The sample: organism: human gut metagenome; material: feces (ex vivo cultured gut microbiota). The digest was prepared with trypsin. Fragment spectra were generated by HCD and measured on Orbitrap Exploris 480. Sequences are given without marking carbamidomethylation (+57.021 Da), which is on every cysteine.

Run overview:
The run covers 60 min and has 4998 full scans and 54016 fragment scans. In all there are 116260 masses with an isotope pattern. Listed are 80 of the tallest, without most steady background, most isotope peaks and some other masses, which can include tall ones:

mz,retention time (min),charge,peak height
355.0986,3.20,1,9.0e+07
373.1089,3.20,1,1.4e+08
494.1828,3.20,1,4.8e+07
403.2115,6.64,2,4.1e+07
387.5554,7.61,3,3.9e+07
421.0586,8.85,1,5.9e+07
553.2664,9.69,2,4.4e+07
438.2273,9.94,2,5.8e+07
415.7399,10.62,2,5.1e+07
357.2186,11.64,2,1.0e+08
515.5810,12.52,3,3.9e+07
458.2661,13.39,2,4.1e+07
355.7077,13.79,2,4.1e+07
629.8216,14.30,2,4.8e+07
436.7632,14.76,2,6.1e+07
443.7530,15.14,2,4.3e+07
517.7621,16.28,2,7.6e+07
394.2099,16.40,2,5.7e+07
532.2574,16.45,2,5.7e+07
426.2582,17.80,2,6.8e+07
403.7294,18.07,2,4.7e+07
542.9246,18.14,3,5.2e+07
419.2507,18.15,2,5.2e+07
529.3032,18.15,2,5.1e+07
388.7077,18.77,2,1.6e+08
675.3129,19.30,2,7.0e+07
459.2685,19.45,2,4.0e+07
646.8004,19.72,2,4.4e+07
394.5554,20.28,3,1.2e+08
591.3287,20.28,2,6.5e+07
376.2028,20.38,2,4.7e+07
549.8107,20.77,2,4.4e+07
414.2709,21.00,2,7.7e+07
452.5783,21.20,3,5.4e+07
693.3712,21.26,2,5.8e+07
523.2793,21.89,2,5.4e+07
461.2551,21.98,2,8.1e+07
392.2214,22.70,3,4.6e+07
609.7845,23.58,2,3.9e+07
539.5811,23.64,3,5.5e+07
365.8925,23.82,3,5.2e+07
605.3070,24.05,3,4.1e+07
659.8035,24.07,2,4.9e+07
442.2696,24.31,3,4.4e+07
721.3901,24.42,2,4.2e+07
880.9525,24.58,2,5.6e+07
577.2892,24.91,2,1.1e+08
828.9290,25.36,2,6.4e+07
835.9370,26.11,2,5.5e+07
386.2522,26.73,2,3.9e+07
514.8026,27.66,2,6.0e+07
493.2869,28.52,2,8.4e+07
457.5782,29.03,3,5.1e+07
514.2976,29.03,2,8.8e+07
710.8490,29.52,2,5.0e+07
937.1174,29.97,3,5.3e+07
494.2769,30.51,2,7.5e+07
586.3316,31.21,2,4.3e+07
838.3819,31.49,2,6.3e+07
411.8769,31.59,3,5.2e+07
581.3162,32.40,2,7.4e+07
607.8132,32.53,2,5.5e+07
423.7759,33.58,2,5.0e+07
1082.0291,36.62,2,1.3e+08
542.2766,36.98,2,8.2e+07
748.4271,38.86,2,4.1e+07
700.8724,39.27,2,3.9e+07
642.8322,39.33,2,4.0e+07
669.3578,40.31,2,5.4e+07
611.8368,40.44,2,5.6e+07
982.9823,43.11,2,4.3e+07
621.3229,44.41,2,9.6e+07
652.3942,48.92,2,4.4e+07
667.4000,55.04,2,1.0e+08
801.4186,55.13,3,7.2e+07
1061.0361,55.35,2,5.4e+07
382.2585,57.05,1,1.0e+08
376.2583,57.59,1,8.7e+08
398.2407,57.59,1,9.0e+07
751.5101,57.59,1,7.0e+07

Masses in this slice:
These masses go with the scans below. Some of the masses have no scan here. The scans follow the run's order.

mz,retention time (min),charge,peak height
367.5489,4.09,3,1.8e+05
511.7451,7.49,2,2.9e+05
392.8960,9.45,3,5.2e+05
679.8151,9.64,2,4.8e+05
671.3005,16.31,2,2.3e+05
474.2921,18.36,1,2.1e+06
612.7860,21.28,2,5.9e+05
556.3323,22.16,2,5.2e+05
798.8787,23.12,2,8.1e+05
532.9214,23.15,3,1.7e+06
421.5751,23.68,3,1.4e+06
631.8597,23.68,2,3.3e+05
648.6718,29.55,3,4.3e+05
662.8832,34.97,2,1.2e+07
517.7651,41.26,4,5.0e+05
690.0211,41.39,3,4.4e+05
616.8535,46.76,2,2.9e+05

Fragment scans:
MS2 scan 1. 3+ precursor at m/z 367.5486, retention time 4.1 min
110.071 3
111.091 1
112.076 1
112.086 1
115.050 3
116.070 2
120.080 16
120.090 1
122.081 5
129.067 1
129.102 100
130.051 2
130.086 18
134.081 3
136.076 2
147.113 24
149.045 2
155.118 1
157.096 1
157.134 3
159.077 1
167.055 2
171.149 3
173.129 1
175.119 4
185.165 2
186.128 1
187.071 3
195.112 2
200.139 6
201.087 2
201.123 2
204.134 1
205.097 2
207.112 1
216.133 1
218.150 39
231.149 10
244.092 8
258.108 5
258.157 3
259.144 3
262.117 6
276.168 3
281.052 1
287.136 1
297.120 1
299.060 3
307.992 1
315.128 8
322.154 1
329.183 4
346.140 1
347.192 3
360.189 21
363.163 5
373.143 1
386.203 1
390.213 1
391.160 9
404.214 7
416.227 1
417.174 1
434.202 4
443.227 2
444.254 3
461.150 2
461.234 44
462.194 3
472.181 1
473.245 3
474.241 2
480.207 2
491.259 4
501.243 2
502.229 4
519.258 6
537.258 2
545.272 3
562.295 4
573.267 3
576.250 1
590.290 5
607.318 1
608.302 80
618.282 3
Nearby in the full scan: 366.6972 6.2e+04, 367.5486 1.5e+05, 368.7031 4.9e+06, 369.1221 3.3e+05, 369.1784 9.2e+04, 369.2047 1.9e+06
Proposed peptide: unknown

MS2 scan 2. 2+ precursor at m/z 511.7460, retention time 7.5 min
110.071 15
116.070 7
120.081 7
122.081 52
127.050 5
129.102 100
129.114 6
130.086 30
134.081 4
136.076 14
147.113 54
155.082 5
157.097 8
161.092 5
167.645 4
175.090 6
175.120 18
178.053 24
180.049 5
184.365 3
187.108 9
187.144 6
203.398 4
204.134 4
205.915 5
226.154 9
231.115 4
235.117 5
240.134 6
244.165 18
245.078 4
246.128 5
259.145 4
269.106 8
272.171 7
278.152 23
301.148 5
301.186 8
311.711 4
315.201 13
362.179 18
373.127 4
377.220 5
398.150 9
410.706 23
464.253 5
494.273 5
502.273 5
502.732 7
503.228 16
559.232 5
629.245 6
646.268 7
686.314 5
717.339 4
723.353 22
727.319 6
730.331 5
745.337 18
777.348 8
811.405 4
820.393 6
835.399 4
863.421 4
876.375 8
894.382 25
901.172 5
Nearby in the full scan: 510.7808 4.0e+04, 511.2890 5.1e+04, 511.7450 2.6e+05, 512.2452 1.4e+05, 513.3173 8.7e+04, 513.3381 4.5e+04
Proposed peptide: KGDEESVMK, 99%
Fragment assignments: {"129.102": "y1-H2O", "130.086": "y1-NH3", "147.113": "y1", "278.152": "y2", "301.148": "b3", "377.220": "y3", "464.253": "y4", "502.732": "parent-H2O++", "503.228": "parent-NH3++", "559.232": "b5", "629.245": "b6-NH3", "646.268": "b6", "717.339": "a7", "727.319": "b7-H2O", "745.337": "b7", "876.375": "b8", "894.382": "y8"}

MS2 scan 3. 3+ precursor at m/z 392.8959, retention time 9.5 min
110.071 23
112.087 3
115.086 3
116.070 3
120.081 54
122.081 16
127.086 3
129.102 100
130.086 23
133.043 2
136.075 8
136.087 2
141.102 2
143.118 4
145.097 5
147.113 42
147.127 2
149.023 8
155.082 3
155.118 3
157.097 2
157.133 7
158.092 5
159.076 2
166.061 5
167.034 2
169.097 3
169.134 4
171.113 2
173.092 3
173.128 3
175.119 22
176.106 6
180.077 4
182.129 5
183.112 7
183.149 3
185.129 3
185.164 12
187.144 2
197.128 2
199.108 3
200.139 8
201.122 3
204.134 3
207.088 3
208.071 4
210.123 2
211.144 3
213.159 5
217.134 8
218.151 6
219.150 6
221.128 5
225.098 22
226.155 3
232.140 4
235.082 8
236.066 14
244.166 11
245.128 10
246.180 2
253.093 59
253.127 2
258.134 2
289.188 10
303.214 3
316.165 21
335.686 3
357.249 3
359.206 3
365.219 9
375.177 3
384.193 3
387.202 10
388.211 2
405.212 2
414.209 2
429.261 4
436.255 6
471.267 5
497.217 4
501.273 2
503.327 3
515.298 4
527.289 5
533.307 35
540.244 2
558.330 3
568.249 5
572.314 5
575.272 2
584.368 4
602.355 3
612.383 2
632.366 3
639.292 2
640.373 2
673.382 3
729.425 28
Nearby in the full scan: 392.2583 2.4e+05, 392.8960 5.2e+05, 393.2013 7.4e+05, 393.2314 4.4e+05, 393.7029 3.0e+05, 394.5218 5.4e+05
Proposed peptide: FTAKPETVKR, 85%
Fragment assignments: {"112.087": "immonium R-NH3", "120.081": "immonium F", "158.092": "y1-NH3", "175.119": "y1", "221.128": "a2", "303.214": "y2", "365.219": "y6++", "429.261": "y7++", "503.327": "y4", "515.298": "y9++", "527.289": "b5-H2O", "632.366": "y5", "729.425": "y6"}

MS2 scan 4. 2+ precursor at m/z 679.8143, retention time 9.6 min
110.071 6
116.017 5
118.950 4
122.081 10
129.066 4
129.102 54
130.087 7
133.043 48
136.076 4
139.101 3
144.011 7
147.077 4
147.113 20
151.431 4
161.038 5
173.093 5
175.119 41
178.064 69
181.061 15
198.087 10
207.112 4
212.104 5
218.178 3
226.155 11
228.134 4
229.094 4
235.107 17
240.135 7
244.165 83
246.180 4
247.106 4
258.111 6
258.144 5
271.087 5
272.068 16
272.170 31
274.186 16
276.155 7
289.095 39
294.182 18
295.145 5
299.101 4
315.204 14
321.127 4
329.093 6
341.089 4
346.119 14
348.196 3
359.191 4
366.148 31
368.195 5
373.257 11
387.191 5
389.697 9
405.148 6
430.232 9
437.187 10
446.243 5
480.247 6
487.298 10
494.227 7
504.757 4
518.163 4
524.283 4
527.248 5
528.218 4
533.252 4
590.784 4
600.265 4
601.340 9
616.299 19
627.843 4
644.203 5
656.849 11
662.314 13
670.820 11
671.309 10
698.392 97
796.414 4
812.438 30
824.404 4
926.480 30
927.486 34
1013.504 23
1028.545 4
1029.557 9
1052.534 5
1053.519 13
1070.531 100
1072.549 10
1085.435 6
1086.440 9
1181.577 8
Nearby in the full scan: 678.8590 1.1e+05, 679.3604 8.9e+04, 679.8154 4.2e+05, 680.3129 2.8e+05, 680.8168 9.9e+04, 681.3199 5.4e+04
Proposed peptide: CQGSNNPNNVVR, 99%
Fragment assignments: {"133.043": "a1", "175.119": "y1", "212.104": "internal NP", "229.094": "internal NN", "271.087": "b2-H2O", "272.068": "b2-NH3", "274.186": "y2", "289.095": "b2", "329.093": "b3-NH3", "346.119": "b3", "373.257": "y3", "487.298": "y4", "524.283": "internal PNNVV", "527.248": "y10-NH3++", "590.784": "y11-H2O++", "601.340": "y5", "644.203": "b6-NH3", "671.309": "parent-NH3++", "698.392": "y6", "812.438": "y7", "926.480": "y8", "927.486": "y8 isotope", "1013.504": "y9", "1052.534": "y10-H2O", "1053.519": "y10-NH3", "1070.531": "y10", "1085.435": "b10", "1181.577": "y11-NH3"}

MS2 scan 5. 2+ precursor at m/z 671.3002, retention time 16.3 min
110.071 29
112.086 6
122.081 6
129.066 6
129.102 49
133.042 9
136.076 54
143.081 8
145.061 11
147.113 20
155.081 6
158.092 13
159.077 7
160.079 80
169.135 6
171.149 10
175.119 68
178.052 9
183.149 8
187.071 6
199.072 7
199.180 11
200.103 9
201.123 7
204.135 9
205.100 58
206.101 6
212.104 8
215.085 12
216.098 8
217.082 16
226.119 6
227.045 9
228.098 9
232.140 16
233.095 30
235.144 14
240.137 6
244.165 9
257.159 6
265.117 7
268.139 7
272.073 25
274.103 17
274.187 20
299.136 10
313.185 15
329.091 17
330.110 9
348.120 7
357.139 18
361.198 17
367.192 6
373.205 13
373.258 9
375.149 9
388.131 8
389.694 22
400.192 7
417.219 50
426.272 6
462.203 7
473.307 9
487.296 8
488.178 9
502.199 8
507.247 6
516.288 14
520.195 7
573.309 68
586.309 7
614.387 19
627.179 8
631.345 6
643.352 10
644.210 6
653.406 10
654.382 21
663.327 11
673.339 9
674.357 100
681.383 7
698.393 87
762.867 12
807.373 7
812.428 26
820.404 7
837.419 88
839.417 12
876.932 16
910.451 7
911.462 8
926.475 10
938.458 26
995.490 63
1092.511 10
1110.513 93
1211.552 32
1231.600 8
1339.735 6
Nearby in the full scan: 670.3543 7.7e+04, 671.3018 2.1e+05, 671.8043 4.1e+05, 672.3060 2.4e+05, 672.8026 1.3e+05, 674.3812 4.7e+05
Compared with scan 4, this peptide measures about 17.03 Da lighter. The peaks in common include scan 4's y1, y2, y3, y4, y6, y7 and y8. Shifted by that mass: that scan's b2 to 272.073, b3 to 329.091.
Proposed peptide: CQ(-nh3)GSNNPNNVVR, 70%
Fragment assignments: {"112.086": "immonium R-NH3", "133.042": "a1", "158.092": "y1-NH3", "175.119": "y1", "257.159": "y2-NH3", "272.073": "b2", "274.187": "y2", "313.185": "internal NVV", "329.091": "b3", "373.258": "y3", "487.296": "y4", "627.179": "b6-NH3", "644.210": "b6", "698.393": "y6", "812.428": "y7", "926.475": "y8", "995.490": "y9-H2O"}

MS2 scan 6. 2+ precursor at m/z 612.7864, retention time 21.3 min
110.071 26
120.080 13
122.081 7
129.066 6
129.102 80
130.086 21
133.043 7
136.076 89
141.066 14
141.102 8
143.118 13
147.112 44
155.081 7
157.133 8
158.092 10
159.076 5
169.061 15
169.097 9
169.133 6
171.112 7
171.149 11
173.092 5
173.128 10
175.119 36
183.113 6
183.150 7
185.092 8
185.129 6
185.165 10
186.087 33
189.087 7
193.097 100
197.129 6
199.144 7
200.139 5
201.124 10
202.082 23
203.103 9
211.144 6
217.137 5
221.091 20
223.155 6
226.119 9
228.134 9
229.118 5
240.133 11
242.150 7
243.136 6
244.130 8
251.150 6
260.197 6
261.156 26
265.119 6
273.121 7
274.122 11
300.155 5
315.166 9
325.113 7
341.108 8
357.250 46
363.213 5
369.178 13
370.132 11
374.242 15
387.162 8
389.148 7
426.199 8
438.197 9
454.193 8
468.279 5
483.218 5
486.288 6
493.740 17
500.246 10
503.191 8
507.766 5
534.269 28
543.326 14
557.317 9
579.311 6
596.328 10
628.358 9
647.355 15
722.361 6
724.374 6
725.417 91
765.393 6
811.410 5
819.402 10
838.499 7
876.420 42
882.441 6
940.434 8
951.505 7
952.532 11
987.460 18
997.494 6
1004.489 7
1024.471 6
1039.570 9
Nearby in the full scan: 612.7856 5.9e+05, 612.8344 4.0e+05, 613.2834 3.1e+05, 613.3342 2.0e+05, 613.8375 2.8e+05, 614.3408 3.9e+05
Proposed peptide: GYQGGDICLNK, 99%
Fragment assignments: {"129.102": "y1-H2O", "130.086": "y1-NH3", "133.043": "immonium C(cam)", "136.076": "immonium Y", "147.112": "y1", "193.097": "a2", "221.091": "b2", "244.130": "y2-NH3", "261.156": "y2", "374.242": "y3", "389.148": "b4-NH3", "493.740": "y9-H2O++", "534.269": "y4", "647.355": "y5", "819.402": "y7", "876.420": "y8", "987.460": "y9-NH3", "1004.489": "y9"}

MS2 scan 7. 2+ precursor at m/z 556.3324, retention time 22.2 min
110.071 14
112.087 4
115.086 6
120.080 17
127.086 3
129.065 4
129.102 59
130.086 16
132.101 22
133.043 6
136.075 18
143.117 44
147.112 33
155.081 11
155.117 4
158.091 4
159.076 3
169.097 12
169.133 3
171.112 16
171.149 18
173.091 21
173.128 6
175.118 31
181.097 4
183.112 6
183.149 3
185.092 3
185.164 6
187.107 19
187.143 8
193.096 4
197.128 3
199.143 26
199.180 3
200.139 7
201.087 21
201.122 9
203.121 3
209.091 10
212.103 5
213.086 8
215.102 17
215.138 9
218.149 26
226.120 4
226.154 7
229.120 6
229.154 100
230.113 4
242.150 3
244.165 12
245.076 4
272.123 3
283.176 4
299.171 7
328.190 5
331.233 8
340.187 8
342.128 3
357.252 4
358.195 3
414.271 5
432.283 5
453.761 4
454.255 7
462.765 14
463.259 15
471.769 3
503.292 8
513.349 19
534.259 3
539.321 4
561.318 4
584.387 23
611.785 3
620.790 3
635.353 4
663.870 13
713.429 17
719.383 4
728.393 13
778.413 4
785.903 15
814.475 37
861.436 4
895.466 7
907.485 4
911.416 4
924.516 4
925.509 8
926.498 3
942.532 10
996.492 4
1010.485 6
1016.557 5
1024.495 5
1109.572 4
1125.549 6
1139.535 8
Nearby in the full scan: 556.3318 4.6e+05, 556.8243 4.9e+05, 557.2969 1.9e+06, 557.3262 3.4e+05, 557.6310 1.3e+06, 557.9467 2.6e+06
Proposed peptide: no confident match

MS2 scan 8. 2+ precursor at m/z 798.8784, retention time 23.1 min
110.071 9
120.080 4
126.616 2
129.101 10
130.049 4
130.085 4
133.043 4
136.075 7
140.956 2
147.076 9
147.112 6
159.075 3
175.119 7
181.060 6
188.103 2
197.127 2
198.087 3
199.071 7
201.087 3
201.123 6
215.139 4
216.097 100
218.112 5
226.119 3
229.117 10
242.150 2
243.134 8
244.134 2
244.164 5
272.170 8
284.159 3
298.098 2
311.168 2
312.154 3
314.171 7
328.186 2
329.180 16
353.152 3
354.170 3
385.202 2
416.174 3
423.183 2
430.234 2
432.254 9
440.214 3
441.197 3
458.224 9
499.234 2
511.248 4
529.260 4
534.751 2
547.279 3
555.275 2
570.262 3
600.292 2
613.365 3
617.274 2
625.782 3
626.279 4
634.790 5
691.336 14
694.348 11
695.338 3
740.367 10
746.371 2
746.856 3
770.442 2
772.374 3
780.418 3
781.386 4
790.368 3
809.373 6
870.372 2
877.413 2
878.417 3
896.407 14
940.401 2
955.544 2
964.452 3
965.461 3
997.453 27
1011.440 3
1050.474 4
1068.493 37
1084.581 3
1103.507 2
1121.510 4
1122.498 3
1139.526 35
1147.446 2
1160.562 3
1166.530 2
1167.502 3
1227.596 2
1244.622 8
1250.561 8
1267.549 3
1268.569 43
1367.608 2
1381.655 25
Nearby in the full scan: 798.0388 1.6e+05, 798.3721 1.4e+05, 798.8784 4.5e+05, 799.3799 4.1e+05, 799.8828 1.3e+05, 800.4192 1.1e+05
Proposed peptide: SQIEAATSDFDREK, 99%
Fragment assignments: {"120.080": "immonium F", "129.101": "y1-H2O", "130.085": "y1-NH3", "147.112": "y1", "188.103": "a2", "198.087": "b2-H2O", "199.071": "b2-NH3", "201.087": "internal EA", "215.139": "internal IE-CO", "216.097": "b2", "242.150": "internal QI", "243.134": "internal IE", "311.168": "b3-H2O", "312.154": "b3-NH3", "314.171": "internal IEA", "329.180": "b3", "432.254": "y3", "440.214": "b4-H2O", "441.197": "b4-NH3", "458.224": "b4", "499.234": "y8++", "511.248": "b5-H2O", "529.260": "b5", "534.751": "y9++", "547.279": "y4", "570.262": "y10++", "600.292": "b6", "625.782": "y11-H2O++", "626.279": "y11-NH3++", "634.790": "y11++", "691.336": "y12++", "694.348": "y5", "746.856": "y13-NH3++", "790.368": "parent-NH3++", "809.373": "y6", "896.407": "y7", "997.453": "y8", "1050.474": "b10", "1068.493": "y9", "1121.510": "y10-H2O", "1122.498": "y10-NH3", "1139.526": "y10", "1250.561": "y11-H2O", "1268.569": "y11", "1381.655": "y12"}

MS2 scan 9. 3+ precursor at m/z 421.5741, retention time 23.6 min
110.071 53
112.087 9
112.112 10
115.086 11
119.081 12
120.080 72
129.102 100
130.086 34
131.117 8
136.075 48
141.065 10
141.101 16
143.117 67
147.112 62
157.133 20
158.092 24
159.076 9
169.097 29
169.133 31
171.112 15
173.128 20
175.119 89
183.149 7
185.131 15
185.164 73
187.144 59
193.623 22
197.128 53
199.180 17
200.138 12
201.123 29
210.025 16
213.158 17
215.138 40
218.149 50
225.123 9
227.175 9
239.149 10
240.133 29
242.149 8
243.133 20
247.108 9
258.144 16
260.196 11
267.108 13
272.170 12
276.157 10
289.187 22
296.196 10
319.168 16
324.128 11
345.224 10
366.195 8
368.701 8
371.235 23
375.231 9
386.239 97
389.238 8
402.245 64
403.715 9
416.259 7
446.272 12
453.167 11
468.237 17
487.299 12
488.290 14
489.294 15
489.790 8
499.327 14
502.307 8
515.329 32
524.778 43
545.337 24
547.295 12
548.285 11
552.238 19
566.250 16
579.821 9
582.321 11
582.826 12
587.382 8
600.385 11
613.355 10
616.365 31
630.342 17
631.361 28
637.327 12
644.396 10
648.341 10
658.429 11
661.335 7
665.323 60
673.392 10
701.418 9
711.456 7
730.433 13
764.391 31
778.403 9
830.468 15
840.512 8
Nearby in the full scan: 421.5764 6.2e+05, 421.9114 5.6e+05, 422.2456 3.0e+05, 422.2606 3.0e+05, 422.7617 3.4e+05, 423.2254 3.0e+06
Proposed peptide: VGEHELVIPAAK, 99%
Fragment assignments: {"110.071": "immonium H", "129.102": "a2", "130.086": "y1-NH3", "147.112": "y1", "193.623": "y4++", "200.138": "y2-H2O", "201.123": "y2-NH3", "218.149": "y2", "240.133": "internal PAA", "258.144": "a3", "289.187": "y3", "324.128": "internal GEH", "386.239": "y4", "489.294": "y9++", "499.327": "y5", "552.238": "b5", "582.321": "y11++", "582.826": "y11++ isotope", "637.327": "a6", "665.323": "b6", "764.391": "b7", "840.512": "y8"}

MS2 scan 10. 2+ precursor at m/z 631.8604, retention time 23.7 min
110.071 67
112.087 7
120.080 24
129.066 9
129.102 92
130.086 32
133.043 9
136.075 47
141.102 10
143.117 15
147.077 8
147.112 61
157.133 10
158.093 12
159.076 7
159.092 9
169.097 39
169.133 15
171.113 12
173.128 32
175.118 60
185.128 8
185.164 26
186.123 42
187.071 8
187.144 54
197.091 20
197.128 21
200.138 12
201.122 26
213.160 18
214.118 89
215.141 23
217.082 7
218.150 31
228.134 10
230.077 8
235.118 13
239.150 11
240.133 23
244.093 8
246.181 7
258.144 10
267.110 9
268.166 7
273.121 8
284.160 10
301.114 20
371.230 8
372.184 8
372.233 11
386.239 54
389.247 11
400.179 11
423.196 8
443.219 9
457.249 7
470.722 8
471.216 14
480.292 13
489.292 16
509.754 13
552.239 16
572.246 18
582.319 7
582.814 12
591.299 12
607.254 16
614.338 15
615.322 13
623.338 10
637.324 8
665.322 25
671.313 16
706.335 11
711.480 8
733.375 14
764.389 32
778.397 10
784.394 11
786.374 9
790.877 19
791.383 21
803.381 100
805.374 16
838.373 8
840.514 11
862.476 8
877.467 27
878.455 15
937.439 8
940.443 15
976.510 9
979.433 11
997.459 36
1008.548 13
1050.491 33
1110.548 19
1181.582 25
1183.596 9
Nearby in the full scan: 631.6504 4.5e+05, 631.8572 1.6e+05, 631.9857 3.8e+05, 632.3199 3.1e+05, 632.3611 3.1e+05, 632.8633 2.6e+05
The same neutral mass as scan 9, in a different charge state and at about the same time. Shared peaks include that scan's b6, b7, y1, y2, y4, y8, y9++ and y11++.
Proposed peptide: VGEHELVIPAAK, 99%
Fragment assignments: {"110.071": "immonium H", "129.102": "a2", "130.086": "y1-NH3", "147.112": "y1", "200.138": "y2-H2O", "201.122": "y2-NH3", "218.150": "y2", "240.133": "internal PAA", "258.144": "a3", "386.239": "y4", "423.196": "b4", "480.292": "y9-H2O++", "489.292": "y9++", "552.239": "b5", "582.319": "y11++", "623.338": "parent-NH3++", "637.324": "a6", "665.322": "b6", "711.480": "y7", "764.389": "b7", "840.514": "y8", "877.467": "b8"}

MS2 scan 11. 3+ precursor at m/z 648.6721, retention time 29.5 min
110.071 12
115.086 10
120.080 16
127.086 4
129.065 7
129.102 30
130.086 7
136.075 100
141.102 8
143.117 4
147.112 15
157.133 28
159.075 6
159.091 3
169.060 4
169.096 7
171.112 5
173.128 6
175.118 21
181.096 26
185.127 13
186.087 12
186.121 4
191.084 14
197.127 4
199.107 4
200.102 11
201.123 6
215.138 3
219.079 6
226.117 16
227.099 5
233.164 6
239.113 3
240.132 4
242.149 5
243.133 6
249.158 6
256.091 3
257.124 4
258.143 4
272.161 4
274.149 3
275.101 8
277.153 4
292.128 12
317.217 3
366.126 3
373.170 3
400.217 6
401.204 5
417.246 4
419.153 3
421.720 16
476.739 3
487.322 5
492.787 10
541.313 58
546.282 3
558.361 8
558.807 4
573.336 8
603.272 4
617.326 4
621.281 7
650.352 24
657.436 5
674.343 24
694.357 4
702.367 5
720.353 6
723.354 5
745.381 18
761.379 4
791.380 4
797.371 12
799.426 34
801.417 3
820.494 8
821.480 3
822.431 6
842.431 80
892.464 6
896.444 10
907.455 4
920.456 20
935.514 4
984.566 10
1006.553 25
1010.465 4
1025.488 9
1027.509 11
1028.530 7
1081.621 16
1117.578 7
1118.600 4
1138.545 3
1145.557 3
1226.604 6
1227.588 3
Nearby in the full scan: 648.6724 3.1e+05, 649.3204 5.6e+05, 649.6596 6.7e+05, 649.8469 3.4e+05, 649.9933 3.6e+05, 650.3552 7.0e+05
Proposed peptide: LFNRYPEPQPEAVVER, 90%
Fragment assignments: {"120.080": "immonium F", "136.075": "immonium Y", "175.118": "y1", "233.164": "a2", "400.217": "y7++", "573.336": "y5", "694.357": "b5", "702.367": "y6", "799.426": "y7", "842.431": "y14++", "892.464": "a7", "907.455": "y15-NH3++", "920.456": "b7", "1117.578": "a9", "1145.557": "b9"}
Likely interfering peptide: YQGEYVAGLAVK [z=2] - y1 147.112, b2 292.128, y3 317.217, y5 487.322, y6 558.361, y10 1006.553

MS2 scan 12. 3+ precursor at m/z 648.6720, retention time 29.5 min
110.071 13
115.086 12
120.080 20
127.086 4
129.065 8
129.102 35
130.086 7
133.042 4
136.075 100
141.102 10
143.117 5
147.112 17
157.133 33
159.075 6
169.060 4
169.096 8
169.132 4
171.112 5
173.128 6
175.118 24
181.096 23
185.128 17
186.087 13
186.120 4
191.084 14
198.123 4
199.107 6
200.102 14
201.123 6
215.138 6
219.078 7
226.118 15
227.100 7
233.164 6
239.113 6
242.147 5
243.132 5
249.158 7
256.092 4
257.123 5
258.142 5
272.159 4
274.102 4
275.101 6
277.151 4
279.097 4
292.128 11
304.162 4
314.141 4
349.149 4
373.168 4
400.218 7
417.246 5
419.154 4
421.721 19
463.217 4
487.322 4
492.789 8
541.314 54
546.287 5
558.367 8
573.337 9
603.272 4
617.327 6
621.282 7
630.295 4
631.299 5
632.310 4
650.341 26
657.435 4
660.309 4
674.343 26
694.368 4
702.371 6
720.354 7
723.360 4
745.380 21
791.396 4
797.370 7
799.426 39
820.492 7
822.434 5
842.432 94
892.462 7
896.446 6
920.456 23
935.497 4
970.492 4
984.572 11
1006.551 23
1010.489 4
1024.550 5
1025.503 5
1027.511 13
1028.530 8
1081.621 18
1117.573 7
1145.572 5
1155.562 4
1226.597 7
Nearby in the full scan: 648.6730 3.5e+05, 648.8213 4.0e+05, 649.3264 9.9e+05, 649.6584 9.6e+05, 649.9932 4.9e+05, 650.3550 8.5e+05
Same precursor as scan 11 and at about the same time. Shared peaks include scan 11's b7, b9, y1, y5, y6, y7, y7++ and y14++.
Proposed peptide: LFNRYPEPQPEAVVER, 99%
Fragment assignments: {"120.080": "immonium F", "136.075": "immonium Y", "175.118": "y1", "233.164": "a2", "304.162": "y2", "400.218": "y7++", "573.337": "y5", "694.368": "b5", "702.371": "y6", "799.426": "y7", "842.432": "y14++", "892.462": "a7", "920.456": "b7", "1006.551": "y9-H2O", "1024.550": "y9", "1117.573": "a9", "1145.572": "b9"}

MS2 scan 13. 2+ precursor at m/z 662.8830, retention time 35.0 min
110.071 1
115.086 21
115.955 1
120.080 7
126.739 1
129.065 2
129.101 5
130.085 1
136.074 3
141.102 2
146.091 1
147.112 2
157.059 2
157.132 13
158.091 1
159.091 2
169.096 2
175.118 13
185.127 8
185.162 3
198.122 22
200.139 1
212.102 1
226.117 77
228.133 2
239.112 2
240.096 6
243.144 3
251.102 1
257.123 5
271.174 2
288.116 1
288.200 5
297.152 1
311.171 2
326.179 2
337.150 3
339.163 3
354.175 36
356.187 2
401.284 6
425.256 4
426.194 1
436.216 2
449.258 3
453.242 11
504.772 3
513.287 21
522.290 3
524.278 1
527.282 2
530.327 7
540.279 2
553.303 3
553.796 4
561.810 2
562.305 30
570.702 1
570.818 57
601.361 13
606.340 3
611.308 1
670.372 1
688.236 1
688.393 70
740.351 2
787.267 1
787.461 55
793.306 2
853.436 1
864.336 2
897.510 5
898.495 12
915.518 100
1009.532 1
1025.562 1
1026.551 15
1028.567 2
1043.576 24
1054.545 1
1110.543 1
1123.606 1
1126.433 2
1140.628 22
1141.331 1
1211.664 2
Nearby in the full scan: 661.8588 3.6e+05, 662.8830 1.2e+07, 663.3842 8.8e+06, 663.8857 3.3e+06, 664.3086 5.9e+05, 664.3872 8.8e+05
Proposed peptide: LAPQQVSAEILR, 99%
Fragment assignments: {"141.102": "internal AP-CO", "157.132": "a2", "158.091": "y1-NH3", "169.096": "internal AP", "175.118": "y1", "185.127": "b2", "198.122": "internal PQ-CO", "200.139": "internal QV-CO", "226.117": "internal PQ", "228.133": "internal QV", "257.123": "internal QQ", "271.174": "y2-NH3", "288.116": "internal SAE", "288.200": "y2", "297.152": "internal APQ", "354.175": "internal PQQ", "356.187": "internal QQV", "401.284": "y3", "449.258": "y8-H2O++", "453.242": "internal PQQV", "513.287": "y9-H2O++", "522.290": "y9++", "530.327": "y4", "561.810": "y10-H2O++", "562.305": "y10-NH3++", "570.818": "y10++", "601.361": "y5", "606.340": "y11++", "611.308": "internal PQQVSA", "688.393": "y6", "787.461": "y7", "897.510": "y8-H2O", "898.495": "y8-NH3", "915.518": "y8", "1025.562": "y9-H2O", "1026.551": "y9-NH3", "1043.576": "y9", "1123.606": "y10-NH3", "1140.628": "y10", "1211.664": "y11"}

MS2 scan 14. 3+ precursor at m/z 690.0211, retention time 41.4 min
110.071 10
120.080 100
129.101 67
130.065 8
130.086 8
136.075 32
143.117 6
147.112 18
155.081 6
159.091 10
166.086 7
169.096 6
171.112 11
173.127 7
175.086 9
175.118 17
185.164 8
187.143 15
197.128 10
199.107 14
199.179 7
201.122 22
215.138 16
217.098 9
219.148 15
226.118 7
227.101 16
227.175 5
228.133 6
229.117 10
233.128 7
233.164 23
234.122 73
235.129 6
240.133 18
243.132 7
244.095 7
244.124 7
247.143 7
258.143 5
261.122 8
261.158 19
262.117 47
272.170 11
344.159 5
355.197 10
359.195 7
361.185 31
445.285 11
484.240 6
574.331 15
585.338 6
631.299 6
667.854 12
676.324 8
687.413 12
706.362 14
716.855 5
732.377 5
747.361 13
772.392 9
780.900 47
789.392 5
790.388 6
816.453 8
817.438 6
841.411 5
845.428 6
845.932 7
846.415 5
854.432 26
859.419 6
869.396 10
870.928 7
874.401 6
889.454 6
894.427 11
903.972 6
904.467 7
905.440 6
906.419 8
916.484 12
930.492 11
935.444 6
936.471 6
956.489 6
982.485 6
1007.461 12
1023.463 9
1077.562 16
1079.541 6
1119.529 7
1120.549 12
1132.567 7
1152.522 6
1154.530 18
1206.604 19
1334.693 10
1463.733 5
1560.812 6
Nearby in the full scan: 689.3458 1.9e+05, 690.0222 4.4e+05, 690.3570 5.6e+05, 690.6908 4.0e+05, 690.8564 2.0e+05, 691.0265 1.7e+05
Proposed peptide: NFVFPEKEFNELEAARK, 99%
Fragment assignments: {"120.080": "immonium F", "129.101": "y1-H2O", "130.086": "y1-NH3", "147.112": "y1", "199.107": "internal PE-CO", "215.138": "internal EL-CO", "219.148": "internal FV-CO", "227.101": "internal PE", "234.122": "a2", "240.133": "internal EK-H2O", "243.132": "internal EL", "247.143": "internal FV", "258.143": "internal EK", "262.117": "b2", "344.159": "b3-NH3", "355.197": "internal PEK", "361.185": "b3", "445.285": "y4", "484.240": "internal PEKE", "574.331": "y5", "667.854": "y11++", "687.413": "y6", "732.377": "y12++", "772.392": "y13-NH3++", "780.900": "y13++", "816.453": "y7", "854.432": "y14++", "903.972": "y15++", "904.467": "y15++ isotope", "930.492": "y8", "1077.562": "y9", "1120.549": "b9-H2O", "1206.604": "y10", "1334.693": "y11", "1463.733": "y12"}
Likely interfering peptide: DLEEFASAVEDR [z=2] - y1 175.118, b2 229.117, y6 676.324, y7 747.361, y8 894.427, y9 1023.463

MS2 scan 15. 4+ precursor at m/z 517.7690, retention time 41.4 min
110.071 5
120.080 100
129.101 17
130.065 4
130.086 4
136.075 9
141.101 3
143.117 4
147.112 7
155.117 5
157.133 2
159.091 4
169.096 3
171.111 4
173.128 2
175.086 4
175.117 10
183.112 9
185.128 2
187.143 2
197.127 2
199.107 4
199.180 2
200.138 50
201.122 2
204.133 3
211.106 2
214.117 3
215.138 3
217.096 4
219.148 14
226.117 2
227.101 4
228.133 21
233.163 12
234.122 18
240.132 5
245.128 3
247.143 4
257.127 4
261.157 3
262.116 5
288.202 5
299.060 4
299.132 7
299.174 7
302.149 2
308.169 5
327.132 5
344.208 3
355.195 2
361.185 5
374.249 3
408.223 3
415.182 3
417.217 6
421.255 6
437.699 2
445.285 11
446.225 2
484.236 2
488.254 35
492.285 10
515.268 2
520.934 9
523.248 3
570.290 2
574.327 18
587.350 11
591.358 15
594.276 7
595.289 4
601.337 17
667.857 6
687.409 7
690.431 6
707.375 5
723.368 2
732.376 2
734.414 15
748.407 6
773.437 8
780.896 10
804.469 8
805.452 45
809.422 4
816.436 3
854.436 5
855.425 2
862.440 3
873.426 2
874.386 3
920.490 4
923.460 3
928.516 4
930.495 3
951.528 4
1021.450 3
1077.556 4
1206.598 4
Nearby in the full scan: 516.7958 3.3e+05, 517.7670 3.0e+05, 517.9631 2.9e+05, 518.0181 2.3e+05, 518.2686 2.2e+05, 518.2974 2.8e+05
Same neutral mass as scan 14, in a different charge state and at about the same time. Shared peaks include scan 14's y6, y8, y9, y10, y11++, y12++, y13++ and y14++.
Proposed peptide: NFVFPEKEFNELEAARK, 99%
Fragment assignments: {"120.080": "immonium F", "129.101": "y1-H2O", "130.086": "y1-NH3", "147.112": "y1", "234.122": "a2", "262.116": "b2", "344.208": "y6++", "355.195": "internal PEK", "361.185": "b3", "374.249": "y3", "445.285": "y4", "484.236": "internal PEKE", "520.934": "y13+++", "574.327": "y5", "595.289": "y10-NH3++", "667.857": "y11++", "687.409": "y6", "723.368": "y12-H2O++", "732.376": "y12++", "780.896": "y13++", "854.436": "y14++", "862.440": "b7", "930.495": "y8", "1077.556": "y9", "1206.598": "y10"}
Likely interfering peptide: AVHIAVVNFLANQR [z=3] - b2 171.111, y1 175.117, b3 308.169, y3 417.217, b4 421.255, y4 488.254, b6 591.358, y5 601.337, y6 748.407, b8 804.469, b9 951.528

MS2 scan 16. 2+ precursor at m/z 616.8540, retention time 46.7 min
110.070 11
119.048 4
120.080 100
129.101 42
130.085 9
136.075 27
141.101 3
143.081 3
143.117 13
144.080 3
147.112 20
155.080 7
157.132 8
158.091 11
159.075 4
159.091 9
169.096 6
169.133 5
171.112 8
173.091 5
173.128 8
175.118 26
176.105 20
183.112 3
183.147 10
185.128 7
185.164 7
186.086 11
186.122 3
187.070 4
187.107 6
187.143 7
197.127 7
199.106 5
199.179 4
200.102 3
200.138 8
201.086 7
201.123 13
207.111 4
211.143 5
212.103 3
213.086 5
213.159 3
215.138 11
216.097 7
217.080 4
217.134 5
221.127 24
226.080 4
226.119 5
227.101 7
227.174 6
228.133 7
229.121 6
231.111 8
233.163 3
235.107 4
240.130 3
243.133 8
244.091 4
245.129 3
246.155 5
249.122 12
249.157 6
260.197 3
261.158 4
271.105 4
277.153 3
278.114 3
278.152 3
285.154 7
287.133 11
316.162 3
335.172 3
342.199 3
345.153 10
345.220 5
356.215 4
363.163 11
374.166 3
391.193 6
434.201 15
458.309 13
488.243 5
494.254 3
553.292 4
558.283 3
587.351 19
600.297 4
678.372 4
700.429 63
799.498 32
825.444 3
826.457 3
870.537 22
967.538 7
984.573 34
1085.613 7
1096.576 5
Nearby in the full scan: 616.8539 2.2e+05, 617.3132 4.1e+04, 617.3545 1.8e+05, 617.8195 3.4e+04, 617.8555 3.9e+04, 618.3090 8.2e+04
Proposed peptide: FTNAVLELVAR, 99%
Fragment assignments: {"120.080": "immonium F", "143.117": "internal AV-CO", "158.091": "y1-NH3", "171.112": "internal AV", "175.118": "y1", "185.164": "internal VL-CO", "186.086": "internal NA", "213.159": "internal VL", "215.138": "internal LE-CO", "216.097": "internal TN", "221.127": "a2", "231.111": "b2-H2O", "243.133": "internal LE", "246.155": "y2", "249.122": "b2", "285.154": "internal NAV", "287.133": "internal TNA", "335.172": "a3", "342.199": "internal VLE", "345.153": "b3-H2O", "345.220": "y3", "356.215": "internal LEL", "363.163": "b3", "434.201": "b4", "458.309": "y4", "587.351": "y5", "700.429": "y6", "799.498": "y7", "870.537": "y8", "967.538": "y9-NH3", "984.573": "y9", "1085.613": "y10"}

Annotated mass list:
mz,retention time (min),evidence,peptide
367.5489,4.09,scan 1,not assigned
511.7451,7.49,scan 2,KGDEESVMK
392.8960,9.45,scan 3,FTAKPETVKR
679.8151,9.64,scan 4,CQGSNNPNNVVR
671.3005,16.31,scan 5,CQ(-nh3)GSNNPNNVVR (uncertain)
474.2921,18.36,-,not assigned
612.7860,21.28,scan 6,GYQGGDICLNK
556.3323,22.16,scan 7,not assigned
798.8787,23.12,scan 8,SQIEAATSDFDREK
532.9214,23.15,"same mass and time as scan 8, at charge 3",SQIEAATSDFDREK
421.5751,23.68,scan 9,VGEHELVIPAAK
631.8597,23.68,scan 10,VGEHELVIPAAK
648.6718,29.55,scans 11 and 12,LFNRYPEPQPEAVVER
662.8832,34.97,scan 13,LAPQQVSAEILR
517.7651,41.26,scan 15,NFVFPEKEFNELEAARK
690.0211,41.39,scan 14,NFVFPEKEFNELEAARK
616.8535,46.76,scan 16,FTNAVLELVAR